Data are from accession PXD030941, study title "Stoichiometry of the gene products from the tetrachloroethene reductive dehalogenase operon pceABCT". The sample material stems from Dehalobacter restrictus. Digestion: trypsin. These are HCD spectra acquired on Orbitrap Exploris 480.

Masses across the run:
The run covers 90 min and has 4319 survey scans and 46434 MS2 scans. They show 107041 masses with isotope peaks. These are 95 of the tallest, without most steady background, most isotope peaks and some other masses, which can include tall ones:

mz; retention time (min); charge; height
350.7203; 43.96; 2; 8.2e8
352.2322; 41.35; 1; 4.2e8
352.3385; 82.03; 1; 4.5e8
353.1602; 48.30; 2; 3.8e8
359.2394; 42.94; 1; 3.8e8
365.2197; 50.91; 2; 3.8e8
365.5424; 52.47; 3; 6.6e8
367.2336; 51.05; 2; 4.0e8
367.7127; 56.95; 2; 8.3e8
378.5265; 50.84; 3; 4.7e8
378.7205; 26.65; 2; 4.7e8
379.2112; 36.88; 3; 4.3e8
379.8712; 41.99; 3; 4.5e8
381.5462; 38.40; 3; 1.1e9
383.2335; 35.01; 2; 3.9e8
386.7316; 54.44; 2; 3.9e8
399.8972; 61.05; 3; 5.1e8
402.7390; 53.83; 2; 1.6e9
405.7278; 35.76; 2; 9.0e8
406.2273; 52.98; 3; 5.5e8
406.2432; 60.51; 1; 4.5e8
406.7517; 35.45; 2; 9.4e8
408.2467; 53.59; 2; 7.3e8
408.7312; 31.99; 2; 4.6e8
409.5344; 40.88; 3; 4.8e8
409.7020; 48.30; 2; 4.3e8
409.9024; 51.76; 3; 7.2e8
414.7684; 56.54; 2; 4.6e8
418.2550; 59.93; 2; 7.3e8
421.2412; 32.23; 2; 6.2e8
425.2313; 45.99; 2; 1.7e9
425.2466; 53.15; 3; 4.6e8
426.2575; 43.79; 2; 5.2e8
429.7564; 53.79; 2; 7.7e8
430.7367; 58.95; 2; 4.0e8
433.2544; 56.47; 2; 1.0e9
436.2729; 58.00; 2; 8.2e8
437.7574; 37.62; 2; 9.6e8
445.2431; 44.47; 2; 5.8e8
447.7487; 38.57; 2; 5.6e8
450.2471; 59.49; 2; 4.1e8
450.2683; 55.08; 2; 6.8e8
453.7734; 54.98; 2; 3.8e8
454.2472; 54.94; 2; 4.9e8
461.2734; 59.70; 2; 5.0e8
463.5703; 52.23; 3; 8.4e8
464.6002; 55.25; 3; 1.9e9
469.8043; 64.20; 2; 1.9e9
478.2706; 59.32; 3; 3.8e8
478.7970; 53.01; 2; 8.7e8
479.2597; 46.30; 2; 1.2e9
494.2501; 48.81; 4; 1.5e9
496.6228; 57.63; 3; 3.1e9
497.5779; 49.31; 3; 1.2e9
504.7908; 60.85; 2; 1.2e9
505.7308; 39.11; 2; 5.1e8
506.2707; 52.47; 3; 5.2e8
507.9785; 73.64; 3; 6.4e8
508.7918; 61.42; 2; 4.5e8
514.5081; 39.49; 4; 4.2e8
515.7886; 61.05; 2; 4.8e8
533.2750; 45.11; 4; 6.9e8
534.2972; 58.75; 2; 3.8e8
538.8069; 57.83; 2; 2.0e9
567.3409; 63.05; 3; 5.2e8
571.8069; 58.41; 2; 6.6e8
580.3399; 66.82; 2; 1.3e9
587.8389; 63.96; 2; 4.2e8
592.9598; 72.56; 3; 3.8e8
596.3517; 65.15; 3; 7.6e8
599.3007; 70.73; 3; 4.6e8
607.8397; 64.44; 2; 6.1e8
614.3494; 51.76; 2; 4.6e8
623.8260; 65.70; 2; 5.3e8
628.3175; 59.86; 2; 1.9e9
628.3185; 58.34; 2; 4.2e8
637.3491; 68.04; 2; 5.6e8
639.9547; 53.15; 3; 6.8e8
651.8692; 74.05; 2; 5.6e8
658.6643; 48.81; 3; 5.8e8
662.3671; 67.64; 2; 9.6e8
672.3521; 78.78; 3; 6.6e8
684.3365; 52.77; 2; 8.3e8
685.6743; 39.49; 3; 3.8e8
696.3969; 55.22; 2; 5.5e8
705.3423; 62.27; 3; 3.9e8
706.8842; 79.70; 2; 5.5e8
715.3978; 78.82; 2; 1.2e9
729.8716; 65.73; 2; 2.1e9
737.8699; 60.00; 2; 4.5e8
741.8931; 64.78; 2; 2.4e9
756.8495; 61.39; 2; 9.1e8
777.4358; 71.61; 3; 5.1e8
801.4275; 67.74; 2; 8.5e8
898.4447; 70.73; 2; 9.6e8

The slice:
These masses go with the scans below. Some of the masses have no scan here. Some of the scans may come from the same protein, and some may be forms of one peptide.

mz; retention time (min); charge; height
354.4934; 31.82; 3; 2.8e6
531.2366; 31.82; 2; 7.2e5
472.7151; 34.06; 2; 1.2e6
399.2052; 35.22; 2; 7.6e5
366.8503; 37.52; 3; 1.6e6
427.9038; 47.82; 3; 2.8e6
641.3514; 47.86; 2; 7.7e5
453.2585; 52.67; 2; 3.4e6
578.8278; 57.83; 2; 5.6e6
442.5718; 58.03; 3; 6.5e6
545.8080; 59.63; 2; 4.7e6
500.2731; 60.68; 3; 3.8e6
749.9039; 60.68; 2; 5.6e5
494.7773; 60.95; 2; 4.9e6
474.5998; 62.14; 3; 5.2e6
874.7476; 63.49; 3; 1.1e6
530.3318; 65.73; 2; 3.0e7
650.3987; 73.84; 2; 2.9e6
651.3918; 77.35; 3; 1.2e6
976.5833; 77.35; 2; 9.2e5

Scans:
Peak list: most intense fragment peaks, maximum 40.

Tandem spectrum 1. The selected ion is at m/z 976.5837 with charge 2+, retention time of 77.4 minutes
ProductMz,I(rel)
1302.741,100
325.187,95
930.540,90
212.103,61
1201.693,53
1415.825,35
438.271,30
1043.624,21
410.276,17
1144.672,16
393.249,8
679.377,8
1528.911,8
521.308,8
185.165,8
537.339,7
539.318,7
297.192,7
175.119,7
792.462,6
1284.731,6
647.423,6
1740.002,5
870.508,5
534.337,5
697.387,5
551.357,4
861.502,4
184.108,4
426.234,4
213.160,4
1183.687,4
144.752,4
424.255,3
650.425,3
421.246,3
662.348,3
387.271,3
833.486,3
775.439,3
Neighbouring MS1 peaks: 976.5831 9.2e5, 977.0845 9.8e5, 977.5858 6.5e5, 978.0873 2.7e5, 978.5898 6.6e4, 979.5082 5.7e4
Rank 1: LVPNLITGTLPGELFVIR (99%)
Protein: Carbonic anhydrase (GQ588_08285, A0A857DJ44)
Fragment assignments: [(175.119, "y1"), (387.271, "y3"), (534.337, "y4"), (647.423, "y5"), (833.486, "y7"), (930.540, "y8"), (1043.624, "y9"), (1144.672, "y10"), (1201.693, "y11"), (1302.741, "y12"), (1415.825, "y13"), (1528.911, "y14"), (1740.002, "y16"), (870.508, "y16(2+)"), (213.160, "b2"), (424.255, "b4"), (537.339, "b5"), (650.425, "b6"), (1183.687, "y11-18"), (1284.731, "y12-18"), (861.502, "y16-18(2+)"), (185.165, "a2"), (184.108, "int(PN-28)"), (212.103, "int(PN)"), (325.187, "int(PNL)"), (438.271, "int(PNLI)"), (539.318, "int(PNLIT)")]

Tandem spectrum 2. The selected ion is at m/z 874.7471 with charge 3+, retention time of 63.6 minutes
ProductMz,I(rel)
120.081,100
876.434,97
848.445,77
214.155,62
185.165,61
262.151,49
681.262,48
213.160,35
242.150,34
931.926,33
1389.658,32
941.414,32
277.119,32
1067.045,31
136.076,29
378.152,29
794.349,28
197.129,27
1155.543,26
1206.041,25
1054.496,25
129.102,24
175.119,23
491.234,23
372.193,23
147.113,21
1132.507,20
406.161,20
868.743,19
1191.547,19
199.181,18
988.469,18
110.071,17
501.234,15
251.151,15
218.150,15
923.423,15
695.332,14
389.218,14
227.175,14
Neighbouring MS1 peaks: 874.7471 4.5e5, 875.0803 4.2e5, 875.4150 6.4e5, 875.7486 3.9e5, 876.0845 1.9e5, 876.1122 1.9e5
Rank 1: QLFEELGNSQSPHTLFIGC[+57.0215]SDSR (99%)
Protein: Carbonic anhydrase (GQ588_08285, A0A857DJ44)
Fragment assignments: [(175.119, "y1"), (262.151, "y2"), (681.262, "y6"), (794.349, "y7"), (941.414, "y8"), (1054.496, "y9"), (1155.543, "y10"), (1389.658, "y12"), (695.332, "y12(2+)"), (931.926, "y17(2+)"), (988.469, "y18(2+)"), (242.150, "b2"), (389.218, "b3"), (372.193, "b3-17"), (501.234, "b4-17"), (214.155, "a2"), (868.743, "precursor-18(3+)"), (277.119, "int(FE)"), (406.161, "int(FEE)"), (110.071, "imm H"), (120.081, "imm F")]

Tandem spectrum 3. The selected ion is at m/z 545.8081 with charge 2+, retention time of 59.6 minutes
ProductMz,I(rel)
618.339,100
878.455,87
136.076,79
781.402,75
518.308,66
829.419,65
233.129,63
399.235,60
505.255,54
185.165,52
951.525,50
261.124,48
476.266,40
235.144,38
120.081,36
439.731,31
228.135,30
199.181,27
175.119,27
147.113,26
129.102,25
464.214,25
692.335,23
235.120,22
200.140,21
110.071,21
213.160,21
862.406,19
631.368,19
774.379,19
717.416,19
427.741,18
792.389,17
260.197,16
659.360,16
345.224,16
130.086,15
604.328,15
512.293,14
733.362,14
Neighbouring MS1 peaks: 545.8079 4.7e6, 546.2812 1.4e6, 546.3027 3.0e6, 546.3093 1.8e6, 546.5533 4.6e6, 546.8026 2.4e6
Rank 1: VLPYIAQMR (90%)
Protein: Bifunctional enzyme IspD/IspF (ispDF, A0A857DFD9)
Fragment assignments: [(175.119, "y1"), (505.255, "y4"), (618.339, "y5"), (781.402, "y6"), (878.455, "y7"), (439.731, "y7(2+)"), (213.160, "b2"), (185.165, "a2"), (136.076, "imm Y")]
Probable co-eluting peptide: KGDYLGGTVQVIPHITNEIK/4 at m/z 546.30, with y1 147.113, y2 260.197, b4 464.214, y5 604.328, y6 717.416, b8 792.389, y8 951.525

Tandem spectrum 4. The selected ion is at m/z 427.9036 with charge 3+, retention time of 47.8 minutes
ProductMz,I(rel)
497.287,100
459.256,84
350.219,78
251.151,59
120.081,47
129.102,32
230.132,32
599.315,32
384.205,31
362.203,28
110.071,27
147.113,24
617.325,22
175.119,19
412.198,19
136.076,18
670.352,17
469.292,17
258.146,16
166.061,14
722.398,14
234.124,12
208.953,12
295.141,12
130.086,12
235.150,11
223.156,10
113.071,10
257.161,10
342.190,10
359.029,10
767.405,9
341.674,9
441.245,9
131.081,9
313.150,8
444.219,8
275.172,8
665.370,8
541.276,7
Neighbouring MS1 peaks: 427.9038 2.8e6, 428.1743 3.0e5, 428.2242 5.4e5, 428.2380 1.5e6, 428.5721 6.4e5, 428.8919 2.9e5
Rank 1: LHVFPAGTPSQK (99%)
Protein: Carbamoyl phosphate synthase small chain (carA, A0A857DJP1)
Fragment assignments: [(147.113, "y1"), (275.172, "y2"), (362.203, "y3"), (459.256, "y4"), (230.132, "y4(2+)"), (617.325, "y6"), (251.151, "b2"), (350.219, "b3"), (497.287, "b4"), (722.398, "b7"), (129.102, "y1-18"), (130.086, "y1-17"), (257.161, "y2-18"), (258.146, "y2-17"), (441.245, "y4-18"), (599.315, "y6-18"), (670.352, "y7-18"), (767.405, "y8-18"), (384.205, "y8-18(2+)"), (223.156, "a2"), (469.292, "a4"), (295.141, "int(PSQ-18)"), (313.150, "int(PSQ)"), (110.071, "imm H"), (120.081, "imm F")]

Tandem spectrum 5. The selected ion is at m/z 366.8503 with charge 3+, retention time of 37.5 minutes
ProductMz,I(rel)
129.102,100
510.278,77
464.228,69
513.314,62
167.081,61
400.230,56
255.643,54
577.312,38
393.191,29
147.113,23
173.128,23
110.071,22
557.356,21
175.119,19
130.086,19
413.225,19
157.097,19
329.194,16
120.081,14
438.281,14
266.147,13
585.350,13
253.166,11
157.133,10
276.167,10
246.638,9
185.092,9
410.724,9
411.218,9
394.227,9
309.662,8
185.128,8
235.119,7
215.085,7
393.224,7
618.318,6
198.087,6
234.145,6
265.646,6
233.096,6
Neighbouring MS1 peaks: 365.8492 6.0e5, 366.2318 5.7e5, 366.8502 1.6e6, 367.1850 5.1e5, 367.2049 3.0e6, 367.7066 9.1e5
Rank 1: EMQSIPHTR (98%)
Protein: Carbonic anhydrase (GQ588_08285, A0A857DJ44)
Fragment assignments: [(175.119, "y1"), (276.167, "y2"), (413.225, "y3"), (510.278, "y4"), (255.643, "y4(2+)"), (246.638, "y4-18(2+)"), (410.724, "y7-18(2+)"), (411.218, "y7-17(2+)"), (233.096, "a2"), (110.071, "imm H")]

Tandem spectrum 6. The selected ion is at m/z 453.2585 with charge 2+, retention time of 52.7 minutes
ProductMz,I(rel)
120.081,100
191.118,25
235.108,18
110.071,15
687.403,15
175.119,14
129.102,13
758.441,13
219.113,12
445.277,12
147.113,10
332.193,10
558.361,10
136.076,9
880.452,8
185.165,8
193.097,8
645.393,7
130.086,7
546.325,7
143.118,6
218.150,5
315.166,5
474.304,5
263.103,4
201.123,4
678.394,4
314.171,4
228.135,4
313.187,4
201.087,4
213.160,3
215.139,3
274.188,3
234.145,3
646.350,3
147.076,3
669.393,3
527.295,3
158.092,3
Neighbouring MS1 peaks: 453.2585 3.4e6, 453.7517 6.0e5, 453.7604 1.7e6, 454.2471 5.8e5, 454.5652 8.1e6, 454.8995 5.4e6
Rank 1: FAEILNAK (99%)
Protein: Carbamoyl phosphate synthase small chain (carA, A0A857DJP1)
Fragment assignments: [(147.113, "y1"), (218.150, "y2"), (332.193, "y3"), (445.277, "y4"), (558.361, "y5"), (687.403, "y6"), (758.441, "y7"), (219.113, "b2"), (129.102, "y1-18"), (130.086, "y1-17"), (201.123, "y2-17"), (315.166, "y3-17"), (669.393, "y6-18"), (191.118, "a2"), (201.087, "int(AE)"), (228.135, "int(LN)"), (314.171, "int(AEI)"), (120.081, "imm F")]

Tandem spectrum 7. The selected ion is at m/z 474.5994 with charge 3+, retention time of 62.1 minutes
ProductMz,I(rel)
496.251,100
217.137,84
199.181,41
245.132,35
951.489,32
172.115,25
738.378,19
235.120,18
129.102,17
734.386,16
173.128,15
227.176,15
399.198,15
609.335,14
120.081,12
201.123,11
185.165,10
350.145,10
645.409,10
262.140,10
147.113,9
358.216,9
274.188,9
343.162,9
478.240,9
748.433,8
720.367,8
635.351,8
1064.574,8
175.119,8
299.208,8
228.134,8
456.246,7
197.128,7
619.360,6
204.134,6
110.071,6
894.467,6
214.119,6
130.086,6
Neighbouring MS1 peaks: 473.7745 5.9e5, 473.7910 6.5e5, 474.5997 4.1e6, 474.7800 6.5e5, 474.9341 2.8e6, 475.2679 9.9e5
Rank 1: MLILGGVEIPHDK (99%)
Protein: Bifunctional enzyme IspD/IspF (ispDF, A0A857DFD9)
Fragment assignments: [(147.113, "y1"), (262.140, "y2"), (399.198, "y3"), (496.251, "y4"), (609.335, "y5"), (738.378, "y6"), (894.467, "y8"), (951.489, "y9"), (1064.574, "y10"), (245.132, "b2"), (358.216, "b3"), (129.102, "y1-18"), (130.086, "y1-17"), (478.240, "y4-18"), (720.367, "y6-18"), (217.137, "a2"), (199.181, "int(LI-28)"), (214.119, "int(GGV)"), (227.176, "int(LI)"), (228.134, "int(LGG)"), (235.120, "int(PH)"), (343.162, "int(GGVE)"), (350.145, "int(PHD)"), (110.071, "imm H")]

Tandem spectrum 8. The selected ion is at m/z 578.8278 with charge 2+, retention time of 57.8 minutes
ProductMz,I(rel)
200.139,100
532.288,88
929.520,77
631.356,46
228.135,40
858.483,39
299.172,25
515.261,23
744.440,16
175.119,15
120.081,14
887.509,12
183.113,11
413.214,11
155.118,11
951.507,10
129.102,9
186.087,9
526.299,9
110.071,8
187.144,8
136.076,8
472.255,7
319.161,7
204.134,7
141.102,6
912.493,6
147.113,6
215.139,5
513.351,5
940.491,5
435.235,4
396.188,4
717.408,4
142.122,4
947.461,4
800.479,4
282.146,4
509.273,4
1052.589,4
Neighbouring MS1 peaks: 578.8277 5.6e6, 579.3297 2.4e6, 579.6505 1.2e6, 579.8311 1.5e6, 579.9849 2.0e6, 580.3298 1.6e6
Rank 1: NIANIVPPYR (99%)
Protein: Carbonic anhydrase (GQ588_08285, A0A857DJ44)
Fragment assignments: [(175.119, "y1"), (435.235, "y3"), (532.288, "y4"), (631.356, "y5"), (744.440, "y6"), (858.483, "y7"), (929.520, "y8"), (228.135, "b2"), (299.172, "b3"), (413.214, "b4"), (526.299, "b5"), (515.261, "y4-17"), (912.493, "y8-17"), (282.146, "b3-17"), (396.188, "b4-17"), (509.273, "b5-17"), (200.139, "a2"), (186.087, "int(AN)"), (136.076, "imm Y")]

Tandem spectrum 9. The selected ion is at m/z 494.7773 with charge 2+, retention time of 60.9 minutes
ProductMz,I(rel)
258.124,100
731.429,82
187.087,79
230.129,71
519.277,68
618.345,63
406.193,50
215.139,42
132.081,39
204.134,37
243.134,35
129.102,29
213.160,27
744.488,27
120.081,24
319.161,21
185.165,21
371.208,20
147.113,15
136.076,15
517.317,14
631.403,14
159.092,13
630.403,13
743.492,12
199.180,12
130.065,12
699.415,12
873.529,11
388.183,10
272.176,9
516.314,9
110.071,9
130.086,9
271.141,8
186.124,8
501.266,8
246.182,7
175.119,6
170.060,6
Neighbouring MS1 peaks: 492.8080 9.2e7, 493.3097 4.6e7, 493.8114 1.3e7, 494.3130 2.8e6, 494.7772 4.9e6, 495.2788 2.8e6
Rank 1: AWLVLSDGK (99%)
Protein: Carbamoyl phosphate synthase small chain (carA, A0A857DJP1)
Fragment assignments: [(147.113, "y1"), (204.134, "y2"), (319.161, "y3"), (406.193, "y4"), (519.277, "y5"), (618.345, "y6"), (731.429, "y7"), (258.124, "b2"), (371.208, "b3"), (129.102, "y1-18"), (130.086, "y1-17"), (186.124, "y2-18"), (388.183, "y4-18"), (501.266, "y5-18"), (230.129, "a2"), (185.165, "int(LV-28)"), (213.160, "int(LV)"), (159.092, "imm W")]

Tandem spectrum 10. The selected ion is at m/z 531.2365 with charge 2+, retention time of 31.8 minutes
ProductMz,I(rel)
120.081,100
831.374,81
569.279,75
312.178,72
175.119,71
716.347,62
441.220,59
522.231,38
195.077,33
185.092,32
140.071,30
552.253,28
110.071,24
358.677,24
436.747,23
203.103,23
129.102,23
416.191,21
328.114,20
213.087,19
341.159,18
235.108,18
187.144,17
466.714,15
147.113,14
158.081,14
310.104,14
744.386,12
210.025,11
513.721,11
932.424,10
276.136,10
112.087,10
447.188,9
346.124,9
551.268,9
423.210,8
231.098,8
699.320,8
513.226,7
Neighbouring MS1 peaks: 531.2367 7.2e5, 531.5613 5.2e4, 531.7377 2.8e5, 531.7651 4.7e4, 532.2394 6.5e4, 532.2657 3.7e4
Rank 1: ETDFQEHR (99%)
Protein: Carbonic anhydrase (GQ588_08285, A0A857DJ44)
Fragment assignments: [(175.119, "y1"), (312.178, "y2"), (441.220, "y3"), (569.279, "y4"), (716.347, "y5"), (358.677, "y5(2+)"), (831.374, "y6"), (416.191, "y6(2+)"), (932.424, "y7"), (466.714, "y7(2+)"), (231.098, "b2"), (346.124, "b3"), (423.210, "y3-18"), (551.268, "y4-18"), (552.253, "y4-17"), (276.136, "y4-18(2+)"), (699.320, "y5-17"), (213.087, "b2-18"), (328.114, "b3-18"), (203.103, "a2"), (522.231, "precursor-18(2+)"), (110.071, "imm H"), (112.087, "imm R-17"), (120.081, "imm F")]

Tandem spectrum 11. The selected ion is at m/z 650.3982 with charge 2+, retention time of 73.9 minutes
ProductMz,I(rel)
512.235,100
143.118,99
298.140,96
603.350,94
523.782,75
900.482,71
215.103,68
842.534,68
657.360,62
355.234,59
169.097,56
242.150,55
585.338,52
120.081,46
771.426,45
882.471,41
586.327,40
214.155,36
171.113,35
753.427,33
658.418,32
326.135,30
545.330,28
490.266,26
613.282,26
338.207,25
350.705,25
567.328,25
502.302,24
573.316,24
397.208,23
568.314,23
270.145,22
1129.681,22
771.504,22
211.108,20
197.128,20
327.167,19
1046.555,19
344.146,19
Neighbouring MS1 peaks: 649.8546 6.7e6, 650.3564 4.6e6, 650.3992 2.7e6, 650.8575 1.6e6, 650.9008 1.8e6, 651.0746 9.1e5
Rank 1: GISSLALLAEVVK (90%)
Protein: Bifunctional enzyme IspD/IspF (ispDF, A0A857DFD9)
Fragment assignments: [(545.330, "y5"), (658.418, "y6"), (771.504, "y7"), (842.534, "y8"), (1129.681, "y11"), (171.113, "b2"), (327.167, "b4-18"), (143.118, "a2")]

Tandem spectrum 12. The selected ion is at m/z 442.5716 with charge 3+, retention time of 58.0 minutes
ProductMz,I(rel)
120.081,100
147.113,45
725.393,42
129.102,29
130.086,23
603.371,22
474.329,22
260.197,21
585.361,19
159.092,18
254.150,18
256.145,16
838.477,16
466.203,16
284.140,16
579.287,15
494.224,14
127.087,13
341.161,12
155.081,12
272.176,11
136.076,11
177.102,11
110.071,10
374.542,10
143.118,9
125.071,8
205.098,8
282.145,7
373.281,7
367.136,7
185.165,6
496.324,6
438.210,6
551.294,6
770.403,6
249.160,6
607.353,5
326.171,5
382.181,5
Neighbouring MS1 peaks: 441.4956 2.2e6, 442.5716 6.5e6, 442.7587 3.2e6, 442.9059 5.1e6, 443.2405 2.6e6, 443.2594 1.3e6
Rank 1: FGPWIGGDHVIK (99%)
Protein: Carbamoyl phosphate synthase small chain (carA, A0A857DJP1)
Fragment assignments: [(147.113, "y1"), (260.197, "y2"), (496.324, "y4"), (725.393, "y7"), (838.477, "y8"), (374.542, "y10(3+)"), (205.098, "b2"), (129.102, "y1-18"), (130.086, "y1-17"), (284.140, "b3-18"), (177.102, "a2"), (127.087, "int(GP-28)"), (155.081, "int(GP)"), (341.161, "int(GPW)"), (367.136, "int(GGDH)"), (110.071, "imm H"), (120.081, "imm F"), (159.092, "imm W")]

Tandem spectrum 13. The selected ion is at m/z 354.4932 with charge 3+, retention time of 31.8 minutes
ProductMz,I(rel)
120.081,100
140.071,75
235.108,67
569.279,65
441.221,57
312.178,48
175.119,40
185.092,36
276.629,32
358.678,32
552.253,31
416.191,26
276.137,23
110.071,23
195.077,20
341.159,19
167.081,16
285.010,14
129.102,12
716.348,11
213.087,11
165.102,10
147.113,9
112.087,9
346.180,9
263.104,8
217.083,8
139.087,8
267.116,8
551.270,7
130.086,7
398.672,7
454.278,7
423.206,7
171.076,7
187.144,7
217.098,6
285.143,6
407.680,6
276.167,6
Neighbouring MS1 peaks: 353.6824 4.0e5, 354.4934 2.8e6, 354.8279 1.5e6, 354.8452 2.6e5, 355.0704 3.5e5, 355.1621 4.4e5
The same neutral mass as scan 10, in a different charge state and at about the same time. Shared peaks include that scan's y1, y2, y3, y4, y5, y5(2+) and y6(2+).
Rank 1: ETDFQEHR (99%)
Protein: Carbonic anhydrase (GQ588_08285, A0A857DJ44)
Fragment assignments: [(175.119, "y1"), (312.178, "y2"), (441.221, "y3"), (569.279, "y4"), (285.143, "y4(2+)"), (716.348, "y5"), (358.678, "y5(2+)"), (416.191, "y6(2+)"), (423.206, "y3-18"), (551.270, "y4-18"), (552.253, "y4-17"), (276.137, "y4-18(2+)"), (276.629, "y4-17(2+)"), (407.680, "y6-17(2+)"), (213.087, "b2-18"), (217.083, "int(TD)"), (235.108, "int(DF-28)"), (263.104, "int(DF)"), (110.071, "imm H"), (112.087, "imm R-17"), (120.081, "imm F")]

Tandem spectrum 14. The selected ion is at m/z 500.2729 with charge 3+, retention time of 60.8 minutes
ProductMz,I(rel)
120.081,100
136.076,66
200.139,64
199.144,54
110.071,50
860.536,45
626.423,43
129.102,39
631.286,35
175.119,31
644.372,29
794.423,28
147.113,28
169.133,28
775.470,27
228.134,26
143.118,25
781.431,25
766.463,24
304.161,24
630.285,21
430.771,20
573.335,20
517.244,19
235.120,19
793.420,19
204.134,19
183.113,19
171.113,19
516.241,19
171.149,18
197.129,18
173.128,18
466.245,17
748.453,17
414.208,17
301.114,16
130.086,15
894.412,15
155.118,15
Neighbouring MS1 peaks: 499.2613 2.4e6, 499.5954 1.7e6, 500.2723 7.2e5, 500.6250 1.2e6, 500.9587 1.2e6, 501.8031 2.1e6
Rank 1: IGLGYDVHALVEGR (90%)
Protein: Bifunctional enzyme IspD/IspF (ispDF, A0A857DFD9)
Fragment assignments: [(175.119, "y1"), (573.335, "y5"), (644.372, "y6"), (781.431, "y7"), (171.113, "b2"), (143.118, "a2"), (228.134, "int(GLG)"), (110.071, "imm H"), (136.076, "imm Y")]

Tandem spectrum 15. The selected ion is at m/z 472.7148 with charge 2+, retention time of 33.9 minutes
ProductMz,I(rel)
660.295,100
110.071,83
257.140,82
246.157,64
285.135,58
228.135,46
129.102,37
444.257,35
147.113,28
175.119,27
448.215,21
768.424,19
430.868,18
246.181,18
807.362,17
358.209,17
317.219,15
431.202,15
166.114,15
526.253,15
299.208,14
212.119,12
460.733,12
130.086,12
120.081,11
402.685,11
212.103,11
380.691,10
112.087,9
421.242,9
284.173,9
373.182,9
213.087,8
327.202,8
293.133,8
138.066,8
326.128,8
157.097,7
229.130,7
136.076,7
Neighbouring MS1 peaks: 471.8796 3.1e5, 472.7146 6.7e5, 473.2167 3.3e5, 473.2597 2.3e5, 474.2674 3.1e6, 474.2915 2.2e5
Rank 1: HFPDSDAR (99%)
Protein: Bifunctional enzyme IspD/IspF (ispDF, A0A857DFD9)
Fragment assignments: [(175.119, "y1"), (246.157, "y2"), (448.215, "y4"), (660.295, "y6"), (807.362, "y7"), (285.135, "b2"), (229.130, "y2-17"), (257.140, "a2"), (213.087, "int(PD)"), (110.071, "imm H"), (112.087, "imm R-17"), (120.081, "imm F")]

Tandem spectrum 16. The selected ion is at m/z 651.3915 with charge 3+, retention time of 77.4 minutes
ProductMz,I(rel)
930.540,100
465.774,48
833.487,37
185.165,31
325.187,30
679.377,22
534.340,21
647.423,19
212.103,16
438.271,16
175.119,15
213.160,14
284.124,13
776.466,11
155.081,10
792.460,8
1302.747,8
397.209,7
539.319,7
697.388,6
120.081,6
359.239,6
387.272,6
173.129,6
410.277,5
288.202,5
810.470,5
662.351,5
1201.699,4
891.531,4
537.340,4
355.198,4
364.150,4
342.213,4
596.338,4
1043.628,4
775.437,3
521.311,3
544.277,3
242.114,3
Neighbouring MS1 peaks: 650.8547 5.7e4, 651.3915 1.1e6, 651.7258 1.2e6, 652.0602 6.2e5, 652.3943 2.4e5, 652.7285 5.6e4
The same neutral mass as scan 1, at another charge and at about the same time. Recurring here: that scan's y3, y4, y5, y7, y8, y9, y11 and y12.
Rank 1: LVPNLITGTLPGELFVIR (99%)
Protein: Carbonic anhydrase (GQ588_08285, A0A857DJ44)
Fragment assignments: [(175.119, "y1"), (288.202, "y2"), (387.272, "y3"), (534.340, "y4"), (647.423, "y5"), (776.466, "y6"), (833.487, "y7"), (930.540, "y8"), (465.774, "y8(2+)"), (1043.628, "y9"), (1201.699, "y11"), (1302.747, "y12"), (213.160, "b2"), (537.340, "b5"), (891.531, "b9-18"), (185.165, "a2"), (155.081, "int(PG)"), (212.103, "int(PN)"), (284.124, "int(PGE)"), (325.187, "int(PNL)"), (397.209, "int(LPGE)"), (438.271, "int(PNLI)"), (539.319, "int(PNLIT)"), (544.277, "int(PGELF)"), (596.338, "int(PNLITG)"), (120.081, "imm F")]

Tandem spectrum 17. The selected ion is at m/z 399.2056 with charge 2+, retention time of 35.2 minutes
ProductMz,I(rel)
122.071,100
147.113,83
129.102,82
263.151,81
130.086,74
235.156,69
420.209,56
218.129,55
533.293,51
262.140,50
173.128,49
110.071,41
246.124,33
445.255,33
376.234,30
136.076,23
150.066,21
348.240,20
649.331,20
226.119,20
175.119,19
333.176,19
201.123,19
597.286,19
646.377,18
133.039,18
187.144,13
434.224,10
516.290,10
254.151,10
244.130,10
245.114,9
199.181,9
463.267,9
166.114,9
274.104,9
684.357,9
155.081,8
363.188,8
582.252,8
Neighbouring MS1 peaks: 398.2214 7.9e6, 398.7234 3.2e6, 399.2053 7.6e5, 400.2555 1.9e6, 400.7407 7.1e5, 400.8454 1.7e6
Rank 1: SLYASEK (75%)
Protein: Carbonic anhydrase (GQ588_08285, A0A857DJ44), if the peptide is right
Fragment assignments: [(147.113, "y1"), (363.188, "y3"), (434.224, "y4"), (597.286, "y5"), (201.123, "b2"), (129.102, "y1-18"), (130.086, "y1-17"), (173.128, "a2"), (136.076, "imm Y")]

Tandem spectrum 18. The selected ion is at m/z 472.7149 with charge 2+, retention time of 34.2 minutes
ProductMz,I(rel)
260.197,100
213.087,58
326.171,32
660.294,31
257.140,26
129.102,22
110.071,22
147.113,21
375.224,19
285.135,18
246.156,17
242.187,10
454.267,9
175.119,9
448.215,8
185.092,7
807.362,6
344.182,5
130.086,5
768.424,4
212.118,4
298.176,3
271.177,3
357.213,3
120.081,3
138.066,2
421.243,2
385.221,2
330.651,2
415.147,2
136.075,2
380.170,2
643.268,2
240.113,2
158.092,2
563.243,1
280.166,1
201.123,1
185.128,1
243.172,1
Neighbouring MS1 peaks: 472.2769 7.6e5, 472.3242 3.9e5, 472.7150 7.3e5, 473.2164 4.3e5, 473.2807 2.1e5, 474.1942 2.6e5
The same precursor as scan 15 and at about the same time. Shared peaks include scan 15's b2, y1, y2, y4, y6 and y7.
Rank 1: HFPDSDAR (99%)
Protein: Bifunctional enzyme IspD/IspF (ispDF, A0A857DFD9)
Fragment assignments: [(175.119, "y1"), (246.156, "y2"), (448.215, "y4"), (563.243, "y5"), (660.294, "y6"), (330.651, "y6(2+)"), (807.362, "y7"), (285.135, "b2"), (158.092, "y1-17"), (643.268, "y6-17"), (257.140, "a2"), (415.147, "int(PDSD)"), (110.071, "imm H"), (120.081, "imm F")]

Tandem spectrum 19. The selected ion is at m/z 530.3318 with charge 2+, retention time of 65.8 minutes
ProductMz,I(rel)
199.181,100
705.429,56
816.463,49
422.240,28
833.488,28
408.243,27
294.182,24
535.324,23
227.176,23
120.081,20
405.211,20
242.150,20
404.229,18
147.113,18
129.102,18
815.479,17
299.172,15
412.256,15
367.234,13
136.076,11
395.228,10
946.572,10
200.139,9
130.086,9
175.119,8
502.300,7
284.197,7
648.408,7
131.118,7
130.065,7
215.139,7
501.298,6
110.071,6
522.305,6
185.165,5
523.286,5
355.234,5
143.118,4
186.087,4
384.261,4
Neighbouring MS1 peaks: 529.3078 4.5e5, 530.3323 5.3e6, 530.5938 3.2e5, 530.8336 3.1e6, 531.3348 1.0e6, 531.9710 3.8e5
Rank 1: LLQGLIQFK (99%)
Protein: Carbonic anhydrase (GQ588_08285, A0A857DJ44)
Fragment assignments: [(147.113, "y1"), (294.182, "y2"), (422.240, "y3"), (535.324, "y4"), (648.408, "y5"), (705.429, "y6"), (833.488, "y7"), (946.572, "y8"), (227.176, "b2"), (355.234, "b3"), (412.256, "b4"), (129.102, "y1-18"), (130.086, "y1-17"), (404.229, "y3-18"), (405.211, "y3-17"), (816.463, "y7-17"), (395.228, "b4-17"), (199.181, "a2"), (384.261, "a4"), (186.087, "int(QG)"), (242.150, "int(LQ)"), (284.197, "int(GLI)"), (299.172, "int(LQG)"), (502.300, "int(LIQF)"), (120.081, "imm F")]

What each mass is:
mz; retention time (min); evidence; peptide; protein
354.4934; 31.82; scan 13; ETDFQEHR; Carbonic anhydrase (A0A857DJ44)
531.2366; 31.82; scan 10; ETDFQEHR; Carbonic anhydrase (A0A857DJ44)
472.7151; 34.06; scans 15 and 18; HFPDSDAR; ispDF
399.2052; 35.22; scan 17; SLYASEK (uncertain); Carbonic anhydrase (A0A857DJ44), if the peptide is right
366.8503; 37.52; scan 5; EMQSIPHTR; Carbonic anhydrase (A0A857DJ44)
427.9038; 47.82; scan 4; LHVFPAGTPSQK; carA
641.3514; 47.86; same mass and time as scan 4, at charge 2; LHVFPAGTPSQK; carA
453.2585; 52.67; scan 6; FAEILNAK; carA
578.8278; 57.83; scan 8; NIANIVPPYR; Carbonic anhydrase (A0A857DJ44)
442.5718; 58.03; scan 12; FGPWIGGDHVIK; carA
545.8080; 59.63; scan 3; VLPYIAQMR; ispDF
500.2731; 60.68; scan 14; IGLGYDVHALVEGR; ispDF
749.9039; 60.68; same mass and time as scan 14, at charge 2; IGLGYDVHALVEGR; ispDF
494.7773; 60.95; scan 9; AWLVLSDGK; carA
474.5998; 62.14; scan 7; MLILGGVEIPHDK; ispDF
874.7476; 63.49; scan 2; QLFEELGNSQSPHTLFIGC[+57.0215]SDSR; Carbonic anhydrase (A0A857DJ44)
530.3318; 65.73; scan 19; LLQGLIQFK; Carbonic anhydrase (A0A857DJ44)
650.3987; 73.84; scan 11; GISSLALLAEVVK; ispDF
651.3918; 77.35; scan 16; LVPNLITGTLPGELFVIR; Carbonic anhydrase (A0A857DJ44)
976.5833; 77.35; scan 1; LVPNLITGTLPGELFVIR; Carbonic anhydrase (A0A857DJ44)

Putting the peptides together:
- Scans 1, 2, 5, 8, 10, 13, 16 and 19: 6 peptides of Carbonic anhydrase (GQ588_08285, A0A857DJ44). These scans cover residues 4-71 and 115-123 of its 208 residues. Scan 17 may belong here too.
- Scans 3, 7, 11, 14, 15 and 18: 5 peptides of Bifunctional enzyme IspD/IspF (ispDF, A0A857DFD9). These scans cover residues 241-267, 298-305, 308-320 and 343-351 of its 395 residues.
- Scans 4, 6, 9 and 12: 4 peptides of Carbamoyl phosphate synthase small chain (carA, A0A857DJP1). These scans cover residues 2-10, 17-28, 199-210 and 353-360 of its 364 residues.